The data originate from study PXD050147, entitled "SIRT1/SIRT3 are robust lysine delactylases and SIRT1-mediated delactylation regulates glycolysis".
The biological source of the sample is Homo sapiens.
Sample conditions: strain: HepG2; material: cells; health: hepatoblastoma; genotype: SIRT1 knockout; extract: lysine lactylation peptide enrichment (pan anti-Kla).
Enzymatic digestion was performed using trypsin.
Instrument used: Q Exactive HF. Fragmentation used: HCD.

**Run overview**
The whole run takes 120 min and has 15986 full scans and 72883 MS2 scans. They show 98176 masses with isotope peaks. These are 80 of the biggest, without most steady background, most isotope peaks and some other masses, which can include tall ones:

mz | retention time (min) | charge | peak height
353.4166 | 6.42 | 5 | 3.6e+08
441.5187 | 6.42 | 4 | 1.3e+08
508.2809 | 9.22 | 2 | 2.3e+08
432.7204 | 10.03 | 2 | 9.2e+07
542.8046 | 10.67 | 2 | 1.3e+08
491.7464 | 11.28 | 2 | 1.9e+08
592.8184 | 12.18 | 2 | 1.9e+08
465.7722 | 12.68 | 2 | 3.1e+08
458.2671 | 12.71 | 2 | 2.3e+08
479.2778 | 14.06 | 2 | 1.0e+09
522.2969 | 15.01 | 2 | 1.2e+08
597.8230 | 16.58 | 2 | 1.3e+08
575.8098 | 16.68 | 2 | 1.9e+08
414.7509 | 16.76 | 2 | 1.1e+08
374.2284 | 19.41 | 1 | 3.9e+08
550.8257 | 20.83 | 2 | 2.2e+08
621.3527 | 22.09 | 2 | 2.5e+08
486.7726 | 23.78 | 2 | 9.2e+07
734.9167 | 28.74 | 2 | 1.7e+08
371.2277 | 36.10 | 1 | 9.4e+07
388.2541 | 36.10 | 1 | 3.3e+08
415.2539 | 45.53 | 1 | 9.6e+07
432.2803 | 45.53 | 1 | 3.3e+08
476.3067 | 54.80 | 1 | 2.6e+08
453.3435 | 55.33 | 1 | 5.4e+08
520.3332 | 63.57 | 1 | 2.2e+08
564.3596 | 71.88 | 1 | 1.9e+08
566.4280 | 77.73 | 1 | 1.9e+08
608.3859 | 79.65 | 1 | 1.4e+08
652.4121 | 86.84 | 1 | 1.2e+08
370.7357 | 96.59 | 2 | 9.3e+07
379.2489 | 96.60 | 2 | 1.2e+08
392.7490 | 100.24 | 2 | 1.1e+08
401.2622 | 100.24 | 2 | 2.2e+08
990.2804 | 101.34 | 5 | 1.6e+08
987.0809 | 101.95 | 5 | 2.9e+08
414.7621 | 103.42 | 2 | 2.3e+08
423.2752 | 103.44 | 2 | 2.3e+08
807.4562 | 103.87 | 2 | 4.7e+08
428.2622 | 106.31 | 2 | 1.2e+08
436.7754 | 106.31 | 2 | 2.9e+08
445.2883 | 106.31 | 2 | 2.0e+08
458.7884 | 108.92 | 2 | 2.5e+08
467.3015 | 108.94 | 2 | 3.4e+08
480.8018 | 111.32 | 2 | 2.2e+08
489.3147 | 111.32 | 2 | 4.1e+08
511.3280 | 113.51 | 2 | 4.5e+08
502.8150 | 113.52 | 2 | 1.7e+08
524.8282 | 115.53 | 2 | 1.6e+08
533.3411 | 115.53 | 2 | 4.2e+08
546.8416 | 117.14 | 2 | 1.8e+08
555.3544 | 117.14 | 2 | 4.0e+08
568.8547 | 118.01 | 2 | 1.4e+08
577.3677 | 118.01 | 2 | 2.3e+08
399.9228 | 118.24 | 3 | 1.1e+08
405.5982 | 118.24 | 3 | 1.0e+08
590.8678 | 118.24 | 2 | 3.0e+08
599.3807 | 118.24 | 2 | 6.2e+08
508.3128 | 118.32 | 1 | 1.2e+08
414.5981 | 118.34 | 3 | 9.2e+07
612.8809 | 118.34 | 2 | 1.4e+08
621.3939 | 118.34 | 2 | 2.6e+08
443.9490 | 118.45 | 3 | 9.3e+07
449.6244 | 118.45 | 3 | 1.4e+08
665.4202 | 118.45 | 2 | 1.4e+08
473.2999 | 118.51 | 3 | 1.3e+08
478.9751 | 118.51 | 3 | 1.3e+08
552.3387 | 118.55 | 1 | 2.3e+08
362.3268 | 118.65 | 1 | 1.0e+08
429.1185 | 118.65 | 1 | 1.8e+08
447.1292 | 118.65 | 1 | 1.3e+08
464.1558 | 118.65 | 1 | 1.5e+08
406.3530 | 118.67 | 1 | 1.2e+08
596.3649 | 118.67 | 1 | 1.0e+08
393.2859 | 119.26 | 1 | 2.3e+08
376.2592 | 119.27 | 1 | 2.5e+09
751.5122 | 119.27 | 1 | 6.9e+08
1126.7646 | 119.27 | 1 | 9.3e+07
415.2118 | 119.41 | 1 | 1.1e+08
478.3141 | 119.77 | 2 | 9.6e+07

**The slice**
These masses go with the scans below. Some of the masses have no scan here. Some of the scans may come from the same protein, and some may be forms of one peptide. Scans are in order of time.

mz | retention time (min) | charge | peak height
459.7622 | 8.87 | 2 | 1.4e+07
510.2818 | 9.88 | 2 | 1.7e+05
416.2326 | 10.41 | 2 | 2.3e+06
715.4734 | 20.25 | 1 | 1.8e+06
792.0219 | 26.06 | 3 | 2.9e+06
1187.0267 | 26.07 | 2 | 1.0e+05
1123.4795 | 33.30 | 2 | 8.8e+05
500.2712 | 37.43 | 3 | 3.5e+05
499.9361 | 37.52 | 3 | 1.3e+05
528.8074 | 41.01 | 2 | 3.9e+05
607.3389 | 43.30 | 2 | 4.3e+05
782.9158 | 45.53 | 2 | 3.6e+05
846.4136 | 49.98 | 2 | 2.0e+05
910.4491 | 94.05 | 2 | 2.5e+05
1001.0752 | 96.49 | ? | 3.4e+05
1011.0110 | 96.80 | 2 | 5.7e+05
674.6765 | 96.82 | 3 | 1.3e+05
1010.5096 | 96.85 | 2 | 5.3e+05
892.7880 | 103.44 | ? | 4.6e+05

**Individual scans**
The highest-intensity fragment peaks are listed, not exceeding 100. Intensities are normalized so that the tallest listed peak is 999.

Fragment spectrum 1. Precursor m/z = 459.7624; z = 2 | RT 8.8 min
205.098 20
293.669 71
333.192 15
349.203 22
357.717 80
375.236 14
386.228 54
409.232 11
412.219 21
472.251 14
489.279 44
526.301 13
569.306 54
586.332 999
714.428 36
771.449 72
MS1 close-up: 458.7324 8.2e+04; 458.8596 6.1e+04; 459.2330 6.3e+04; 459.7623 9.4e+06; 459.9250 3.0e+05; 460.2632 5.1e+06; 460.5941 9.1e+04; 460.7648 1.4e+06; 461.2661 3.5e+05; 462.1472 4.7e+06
Proposed peptide: FGKPNK(+72.02)R (0.75)
Protein: Hepatoma-derived growth factor (HDGF, P51858) (or a close relative), if the peptide is right
Annotated peaks:
- 375.24: y2
- 489.28: y3
- 586.33: y4
- 293.67: y4++
- 714.43: y5
- 357.72: y5++
- 771.45: y6
- 386.23: y6++
- 205.10: b2
- 333.19: b3
- 472.25: y3-NH3
- 569.31: y4-NH3
- 349.20: y5-NH3++
- 412.22: internal-PNK(+72.02)

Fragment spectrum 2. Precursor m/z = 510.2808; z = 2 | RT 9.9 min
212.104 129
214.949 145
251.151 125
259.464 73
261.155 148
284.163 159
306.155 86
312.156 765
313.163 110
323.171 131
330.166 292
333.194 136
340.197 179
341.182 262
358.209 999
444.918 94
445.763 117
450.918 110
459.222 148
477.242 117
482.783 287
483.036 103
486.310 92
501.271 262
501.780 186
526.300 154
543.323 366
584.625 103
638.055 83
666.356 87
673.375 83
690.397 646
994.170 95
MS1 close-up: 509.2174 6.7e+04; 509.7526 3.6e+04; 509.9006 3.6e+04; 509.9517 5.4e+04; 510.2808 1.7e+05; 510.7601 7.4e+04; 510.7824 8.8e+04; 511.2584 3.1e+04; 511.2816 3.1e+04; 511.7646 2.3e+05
Proposed peptide: EK(+72.02)FGKPNK (0.75)
Protein: Hepatoma-derived growth factor (HDGF, P51858) (or a close relative), if the peptide is right
Annotated peaks:
- 261.16: y2
- 358.21: y3
- 486.31: y4
- 543.32: y5
- 690.40: y6
- 445.76: y7++
- 330.17: b2
- 477.24: b3
- 340.20: y3-H2O
- 341.18: y3-NH3
- 526.30: y5-NH3
- 673.38: y6-NH3
- 312.16: b2-H2O
- 459.22: b3-H2O
- 323.17: b5-NH3++
- 501.27: precursor-H2O++
- 212.10: internal-PN
- 333.19: internal-FGK

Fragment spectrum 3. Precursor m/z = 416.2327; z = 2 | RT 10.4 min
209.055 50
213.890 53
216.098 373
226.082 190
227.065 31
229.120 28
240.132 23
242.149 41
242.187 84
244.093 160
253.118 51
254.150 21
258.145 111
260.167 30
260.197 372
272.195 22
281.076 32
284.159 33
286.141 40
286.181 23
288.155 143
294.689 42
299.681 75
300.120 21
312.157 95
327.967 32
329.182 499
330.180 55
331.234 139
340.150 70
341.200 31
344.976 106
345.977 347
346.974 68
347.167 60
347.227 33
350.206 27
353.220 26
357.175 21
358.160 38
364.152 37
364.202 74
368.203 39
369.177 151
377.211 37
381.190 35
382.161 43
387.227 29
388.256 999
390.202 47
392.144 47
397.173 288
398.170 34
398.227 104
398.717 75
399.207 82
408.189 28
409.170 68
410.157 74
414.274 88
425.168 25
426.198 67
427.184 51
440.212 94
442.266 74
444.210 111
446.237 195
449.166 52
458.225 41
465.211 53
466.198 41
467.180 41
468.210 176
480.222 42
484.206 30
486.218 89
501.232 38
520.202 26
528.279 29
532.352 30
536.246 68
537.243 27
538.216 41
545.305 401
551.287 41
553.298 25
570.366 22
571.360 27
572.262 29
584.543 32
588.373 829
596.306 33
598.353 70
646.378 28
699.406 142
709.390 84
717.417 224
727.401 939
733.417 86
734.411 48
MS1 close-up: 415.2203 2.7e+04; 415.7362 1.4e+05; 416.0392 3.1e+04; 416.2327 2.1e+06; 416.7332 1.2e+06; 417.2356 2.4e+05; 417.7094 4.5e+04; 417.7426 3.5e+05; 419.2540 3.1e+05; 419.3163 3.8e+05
Proposed peptide: NEK(+72.02)GALK (0.75)
Protein: Hepatoma-derived growth factor (HDGF, P51858), if the peptide is right
Annotated peaks:
- 260.20: y2
- 331.23: y3
- 388.26: y4
- 588.37: y5
- 294.69: y5++
- 717.42: y6
- 244.09: b2
- 444.21: b3
- 501.23: b4
- 572.26: b5
- 242.19: y2-H2O
- 699.41: y6-H2O
- 350.21: y6-H2O++
- 226.08: b2-H2O
- 227.07: b2-NH3
- 426.20: b3-H2O
- 427.18: b3-NH3
- 484.21: b4-NH3
- 216.10: a2
- 242.15: internal-GAL
- 329.18: internal-K(+72.02)GA
- 442.27: internal-K(+72.02)GAL
- 458.23: internal-EK(+72.02)GA

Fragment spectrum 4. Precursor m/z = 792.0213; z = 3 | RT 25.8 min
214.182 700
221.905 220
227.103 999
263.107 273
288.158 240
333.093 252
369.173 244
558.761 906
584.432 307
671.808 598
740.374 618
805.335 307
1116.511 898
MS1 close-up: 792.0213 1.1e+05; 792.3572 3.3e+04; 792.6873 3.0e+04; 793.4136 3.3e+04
Proposed peptide: K(+72.02)SC(+57.02)VEEPEPEPEAAEGDGDKK with an M+1 precursor (0.40)
Protein: Hepatoma-derived growth factor (HDGF, P51858), if the peptide is right
Annotated peaks:
- 1116.51: y11
- 558.76: y11++
- 671.81: y13++
- 288.16: b2
- 805.34: b6
- 227.10: internal-EP
- 369.17: internal-PEAA

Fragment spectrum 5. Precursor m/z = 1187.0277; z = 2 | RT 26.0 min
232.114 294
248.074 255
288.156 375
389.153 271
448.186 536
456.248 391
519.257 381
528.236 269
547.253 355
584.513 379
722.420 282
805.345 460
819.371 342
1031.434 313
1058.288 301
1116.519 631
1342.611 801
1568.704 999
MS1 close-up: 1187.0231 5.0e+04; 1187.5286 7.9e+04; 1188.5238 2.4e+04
Proposed peptide: K(+72.02)SC(+57.02)VEEPEPEPEAAEGDGDKK (0.40)
Protein: Hepatoma-derived growth factor (HDGF, P51858), if the peptide is right
Annotated peaks:
- 1116.52: y11
- 1342.61: y13
- 1568.70: y15
- 288.16: b2
- 448.19: b3
- 547.25: b4
- 805.35: b6
- 1031.43: b8
- 519.26: a4

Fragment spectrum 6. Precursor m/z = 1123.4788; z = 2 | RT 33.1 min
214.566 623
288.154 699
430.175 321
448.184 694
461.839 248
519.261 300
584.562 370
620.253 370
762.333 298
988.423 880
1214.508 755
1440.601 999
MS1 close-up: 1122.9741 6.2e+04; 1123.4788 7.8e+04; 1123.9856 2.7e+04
Proposed peptide: K(+72.02)SC(+57.02)VEEPEPEPEAAEGDGDK with an M+1 precursor (0.40)
Protein: Hepatoma-derived growth factor (HDGF, P51858), if the peptide is right
Annotated peaks:
- 620.25: y6
- 762.33: y8
- 988.42: y10
- 1214.51: y12
- 1440.60: y14
- 288.15: b2
- 448.18: b3
- 430.18: b3-H2O

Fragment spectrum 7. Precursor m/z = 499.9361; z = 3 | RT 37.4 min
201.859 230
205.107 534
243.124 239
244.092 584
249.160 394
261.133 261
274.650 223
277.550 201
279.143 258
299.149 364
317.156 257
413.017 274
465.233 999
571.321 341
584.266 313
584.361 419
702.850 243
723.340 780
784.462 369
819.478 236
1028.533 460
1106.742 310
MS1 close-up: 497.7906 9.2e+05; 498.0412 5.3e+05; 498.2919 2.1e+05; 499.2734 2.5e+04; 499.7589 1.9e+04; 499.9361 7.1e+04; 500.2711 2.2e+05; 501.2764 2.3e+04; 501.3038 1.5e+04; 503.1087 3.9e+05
Proposed peptide: AGDLLEDSPK(+72.02)RPK (0.35)
Protein: Hepatoma-derived growth factor (HDGF, P51858), if the peptide is right
Annotated peaks:
- 784.46: y6
- 1028.53: y8
- 571.32: y9++
- 244.09: b3

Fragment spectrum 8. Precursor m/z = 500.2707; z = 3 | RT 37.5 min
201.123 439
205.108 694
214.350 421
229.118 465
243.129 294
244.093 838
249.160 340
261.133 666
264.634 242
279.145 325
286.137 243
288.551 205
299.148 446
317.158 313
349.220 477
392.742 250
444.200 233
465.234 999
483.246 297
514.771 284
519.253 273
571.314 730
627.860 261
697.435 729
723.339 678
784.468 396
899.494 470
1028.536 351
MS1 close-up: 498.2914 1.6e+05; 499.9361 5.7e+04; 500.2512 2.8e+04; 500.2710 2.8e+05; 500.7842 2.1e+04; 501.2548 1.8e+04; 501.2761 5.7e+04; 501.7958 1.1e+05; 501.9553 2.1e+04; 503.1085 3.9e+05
Proposed peptide: AGDLLEDSPK(+72.02)RPK with an M+1 precursor (0.75)
Protein: Hepatoma-derived growth factor (HDGF, P51858), if the peptide is right
Annotated peaks:
- 697.44: y5
- 349.22: y5++
- 784.47: y6
- 899.49: y7
- 1028.54: y8
- 514.77: y8++
- 571.31: y9++
- 627.86: y10++
- 244.09: b3

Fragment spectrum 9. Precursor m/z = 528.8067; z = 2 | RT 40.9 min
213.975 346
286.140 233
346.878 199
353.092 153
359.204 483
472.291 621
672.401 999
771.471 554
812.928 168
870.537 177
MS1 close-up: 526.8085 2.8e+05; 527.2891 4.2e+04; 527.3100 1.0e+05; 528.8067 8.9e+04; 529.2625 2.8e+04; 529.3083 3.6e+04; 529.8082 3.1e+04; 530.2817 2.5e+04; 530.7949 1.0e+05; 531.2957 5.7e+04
Proposed peptide: GEVVK(+72.02)IPSR (0.90)
Protein: PWWP domain-containing protein 2B (PWWP2B, Q6NUJ5)
Annotated peaks:
- 359.20: y3
- 472.29: y4
- 672.40: y5
- 771.47: y6
- 870.54: y7
- 286.14: b3

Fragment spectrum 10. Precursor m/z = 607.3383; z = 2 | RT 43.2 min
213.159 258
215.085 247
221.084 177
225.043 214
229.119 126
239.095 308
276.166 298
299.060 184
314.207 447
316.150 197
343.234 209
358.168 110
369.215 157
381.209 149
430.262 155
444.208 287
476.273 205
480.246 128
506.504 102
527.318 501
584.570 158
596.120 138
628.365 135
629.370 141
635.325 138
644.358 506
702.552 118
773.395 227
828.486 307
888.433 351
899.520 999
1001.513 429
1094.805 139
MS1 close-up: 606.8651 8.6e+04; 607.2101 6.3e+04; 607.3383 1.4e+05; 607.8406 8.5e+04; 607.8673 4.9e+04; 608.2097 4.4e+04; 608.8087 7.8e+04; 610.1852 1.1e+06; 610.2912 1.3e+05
Proposed peptide: LVIDEPAK(+72.02)EK (0.80); alternatively LVIDEPAKEK(+72.02) (0.10)
Protein: Hepatoma-derived growth factor (HDGF, P51858)
Annotated peaks under the best match:
- 476.27: y3
- 644.36: y5
- 773.40: y6
- 888.43: y7
- 1001.51: y8
- 213.16: b2
- 369.22: internal-PAK(+72.02)

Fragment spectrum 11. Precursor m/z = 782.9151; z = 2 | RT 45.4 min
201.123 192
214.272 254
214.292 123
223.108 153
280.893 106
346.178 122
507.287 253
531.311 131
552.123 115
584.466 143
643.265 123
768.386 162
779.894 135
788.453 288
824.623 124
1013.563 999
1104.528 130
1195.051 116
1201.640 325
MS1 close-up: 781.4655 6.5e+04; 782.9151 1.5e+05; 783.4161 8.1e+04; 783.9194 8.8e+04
Proposed peptide: ISYSTPQGK(+72.02)GEVVK (0.40)
Protein: PWWP domain-containing protein 2B (PWWP2B, Q6NUJ5), if the peptide is right
Annotated peaks:
- 531.31: y5
- 788.45: y7
- 1013.56: y9
- 507.29: y9++
- 1201.64: y11
- 201.12: b2
- 346.18: b3-H2O

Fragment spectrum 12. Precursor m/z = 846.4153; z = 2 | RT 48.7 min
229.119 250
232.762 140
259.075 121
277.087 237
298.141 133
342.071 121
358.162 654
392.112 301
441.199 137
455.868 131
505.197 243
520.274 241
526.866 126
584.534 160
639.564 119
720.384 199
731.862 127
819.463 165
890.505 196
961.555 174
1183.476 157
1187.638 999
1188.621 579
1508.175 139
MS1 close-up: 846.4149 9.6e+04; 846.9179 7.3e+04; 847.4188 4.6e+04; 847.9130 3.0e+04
Proposed peptide: IDEM(+15.99)PEAAVK(+72.02)STANK (0.75)
Protein: Hepatoma-derived growth factor (HDGF, P51858), if the peptide is right
Annotated peaks:
- 520.27: y5
- 720.38: y6
- 819.46: y7
- 890.51: y8
- 1187.64: y11
- 229.12: b2
- 358.16: b3
- 505.20: b4
- 441.20: b4-CH4SO
- 259.08: internal-EM(+15.99)-H2O
- 277.09: internal-EM(+15.99)
- 298.14: internal-PEA
- 392.11: internal-DEM(+15.99)

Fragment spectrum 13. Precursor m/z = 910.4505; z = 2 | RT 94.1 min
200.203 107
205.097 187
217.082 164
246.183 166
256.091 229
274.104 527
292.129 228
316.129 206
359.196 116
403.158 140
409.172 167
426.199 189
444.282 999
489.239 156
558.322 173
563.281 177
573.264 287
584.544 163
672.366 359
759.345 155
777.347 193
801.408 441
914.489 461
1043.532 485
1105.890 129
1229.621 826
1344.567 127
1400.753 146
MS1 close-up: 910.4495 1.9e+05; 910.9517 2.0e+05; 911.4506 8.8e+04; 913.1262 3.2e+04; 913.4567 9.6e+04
Proposed peptide: GFSEGLWEIENNPTVK (0.99)
Protein: Hepatoma-derived growth factor (HDGF, P51858)
Annotated peaks:
- 246.18: y2
- 444.28: y4
- 558.32: y5
- 672.37: y6
- 801.41: y7
- 914.49: y8
- 1043.53: y9
- 1229.62: y10
- 205.10: b2
- 292.13: b3
- 777.35: b7
- 403.16: b4-H2O
- 573.26: b6-H2O
- 759.35: b7-H2O
- 217.08: internal-SE
- 256.09: internal-SEG-H2O
- 274.10: internal-SEG
- 316.13: internal-WE

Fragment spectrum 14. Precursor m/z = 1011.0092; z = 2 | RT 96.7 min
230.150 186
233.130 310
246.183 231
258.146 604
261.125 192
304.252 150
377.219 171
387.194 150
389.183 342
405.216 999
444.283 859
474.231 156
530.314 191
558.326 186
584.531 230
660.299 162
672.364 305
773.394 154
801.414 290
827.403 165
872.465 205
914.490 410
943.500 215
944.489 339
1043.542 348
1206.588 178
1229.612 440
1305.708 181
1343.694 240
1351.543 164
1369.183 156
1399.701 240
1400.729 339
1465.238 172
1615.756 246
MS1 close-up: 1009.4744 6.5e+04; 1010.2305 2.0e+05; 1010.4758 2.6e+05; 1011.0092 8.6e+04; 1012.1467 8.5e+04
Proposed peptide: K(+72.02)GFSEGLWEIENNPTVK with an M+1 precursor (0.90)
Protein: Hepatoma-derived growth factor (HDGF, P51858)
Annotated peaks:
- 246.18: y2
- 444.28: y4
- 558.33: y5
- 672.36: y6
- 801.41: y7
- 914.49: y8
- 1043.54: y9
- 1229.61: y10
- 258.15: b2
- 405.22: b3
- 474.23: b4-H2O
- 660.30: b6-H2O
- 773.39: b7-H2O
- 230.15: a2
- 377.22: a3

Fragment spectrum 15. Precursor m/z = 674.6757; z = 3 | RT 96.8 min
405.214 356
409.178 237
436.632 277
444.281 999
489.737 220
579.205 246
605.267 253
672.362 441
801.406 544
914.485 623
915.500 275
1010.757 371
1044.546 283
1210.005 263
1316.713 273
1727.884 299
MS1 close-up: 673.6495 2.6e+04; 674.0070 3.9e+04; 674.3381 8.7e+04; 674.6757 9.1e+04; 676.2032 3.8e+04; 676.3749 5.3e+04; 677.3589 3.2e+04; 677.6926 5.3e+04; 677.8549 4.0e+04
Proposed peptide: K(+72.02)GFSEGLWEIENNPTVK with an M+2 precursor (0.40)
Protein: Hepatoma-derived growth factor (HDGF, P51858), if the peptide is right
Annotated peaks:
- 444.28: y4
- 672.36: y6
- 801.41: y7
- 914.49: y8
- 405.21: b3

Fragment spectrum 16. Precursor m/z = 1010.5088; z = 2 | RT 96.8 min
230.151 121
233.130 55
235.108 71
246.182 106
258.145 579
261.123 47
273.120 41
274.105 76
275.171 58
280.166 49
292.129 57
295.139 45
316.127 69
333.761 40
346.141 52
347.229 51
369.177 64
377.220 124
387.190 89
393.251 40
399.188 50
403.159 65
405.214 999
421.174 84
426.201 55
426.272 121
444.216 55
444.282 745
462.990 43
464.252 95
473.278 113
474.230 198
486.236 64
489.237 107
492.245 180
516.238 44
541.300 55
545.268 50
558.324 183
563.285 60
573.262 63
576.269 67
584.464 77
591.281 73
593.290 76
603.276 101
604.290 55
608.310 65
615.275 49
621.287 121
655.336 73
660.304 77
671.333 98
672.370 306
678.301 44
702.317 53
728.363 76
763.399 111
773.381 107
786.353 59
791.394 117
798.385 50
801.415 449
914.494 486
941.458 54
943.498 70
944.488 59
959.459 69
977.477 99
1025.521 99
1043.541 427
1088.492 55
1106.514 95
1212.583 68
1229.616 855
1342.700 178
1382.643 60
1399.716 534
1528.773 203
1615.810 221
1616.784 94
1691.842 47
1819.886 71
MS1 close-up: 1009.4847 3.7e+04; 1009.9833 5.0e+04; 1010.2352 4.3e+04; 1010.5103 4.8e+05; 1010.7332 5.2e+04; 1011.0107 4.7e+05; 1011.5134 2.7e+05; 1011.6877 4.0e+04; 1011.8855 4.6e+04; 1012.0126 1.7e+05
Against scan 13, the neutral mass is about 200.12 Da heavier. Recurring here: that scan's y2, y4, y5, y6, y7, y8, y9 and y10. Moved by the same mass: that scan's b2 to 405.21 (b3 here), b3 to 492.25 (b4 here), b7 to 977.48 (b8 here).
Proposed peptide: K(+72.02)GFSEGLWEIENNPTVK (0.75)
Protein: Hepatoma-derived growth factor (HDGF, P51858), if the peptide is right
Annotated peaks:
- 246.18: y2
- 347.23: y3
- 444.28: y4
- 558.32: y5
- 672.37: y6
- 801.42: y7
- 914.49: y8
- 1043.54: y9
- 1229.62: y10
- 1342.70: y11
- 1399.72: y12
- 1528.77: y13
- 1615.81: y14
- 1819.89: y16
- 258.15: b2
- 405.21: b3
- 492.25: b4
- 621.29: b5
- 791.39: b7
- 977.48: b8
- 489.24: b8++
- 1106.51: b9
- 426.27: y4-H2O
- 541.30: y5-NH3
- 655.34: y6-NH3
- 1025.52: y9-H2O
- 1212.58: y10-NH3
- 474.23: b4-H2O
- 603.28: b5-H2O
- 660.30: b6-H2O
- 773.38: b7-H2O
- 959.46: b8-H2O
- 230.15: a2
- 377.22: a3
- 464.25: a4
- 593.29: a5
- 763.40: a7
- 235.11: internal-FS
- 274.11: internal-SEG
- 292.13: internal-GFS
- 316.13: internal-WE
- 387.19: internal-SEGL
- 421.17: internal-GFSE
- 486.24: internal-EGLW

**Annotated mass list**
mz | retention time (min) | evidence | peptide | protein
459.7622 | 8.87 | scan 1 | FGKPNK(+72.02)R (uncertain) | HDGF (or a close relative), if the peptide is right
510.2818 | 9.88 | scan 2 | EK(+72.02)FGKPNK (uncertain) | HDGF (or a close relative), if the peptide is right
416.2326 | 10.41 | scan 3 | NEK(+72.02)GALK (uncertain) | HDGF, if the peptide is right
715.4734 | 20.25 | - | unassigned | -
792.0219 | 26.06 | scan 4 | K(+72.02)SC(+57.02)VEEPEPEPEAAEGDGDKK with an M+1 precursor (only a guess) | HDGF, if the peptide is right
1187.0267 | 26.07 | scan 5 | K(+72.02)SC(+57.02)VEEPEPEPEAAEGDGDKK (only a guess) | HDGF, if the peptide is right
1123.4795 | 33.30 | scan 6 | K(+72.02)SC(+57.02)VEEPEPEPEAAEGDGDK with an M+1 precursor (only a guess) | HDGF, if the peptide is right
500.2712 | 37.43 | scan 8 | AGDLLEDSPK(+72.02)RPK with an M+1 precursor (uncertain) | HDGF, if the peptide is right
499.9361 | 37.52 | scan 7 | AGDLLEDSPK(+72.02)RPK (only a guess) | HDGF, if the peptide is right
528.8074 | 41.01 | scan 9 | GEVVK(+72.02)IPSR | PWWP2B
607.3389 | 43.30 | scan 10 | LVIDEPAK(+72.02)EK (site uncertain) | HDGF
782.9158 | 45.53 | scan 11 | ISYSTPQGK(+72.02)GEVVK (only a guess) | PWWP2B, if the peptide is right
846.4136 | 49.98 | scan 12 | IDEM(+15.99)PEAAVK(+72.02)STANK (uncertain) | HDGF, if the peptide is right
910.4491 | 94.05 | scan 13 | GFSEGLWEIENNPTVK | HDGF
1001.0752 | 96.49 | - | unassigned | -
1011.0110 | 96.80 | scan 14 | K(+72.02)GFSEGLWEIENNPTVK with an M+1 precursor | HDGF
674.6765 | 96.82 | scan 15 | K(+72.02)GFSEGLWEIENNPTVK with an M+2 precursor (only a guess) | HDGF, if the peptide is right
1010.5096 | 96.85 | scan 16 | K(+72.02)GFSEGLWEIENNPTVK (uncertain) | HDGF, if the peptide is right
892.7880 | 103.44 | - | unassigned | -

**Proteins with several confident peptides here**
- Scans 10, 13 and 14: 3 peptides of Hepatoma-derived growth factor (HDGF, P51858). These scans cover residues 80-96 and 139-148 of its 240 residues. Scans 1, 2, 3, 4, 5, 6, 7, 8, 12, 15 and 16 may belong here too.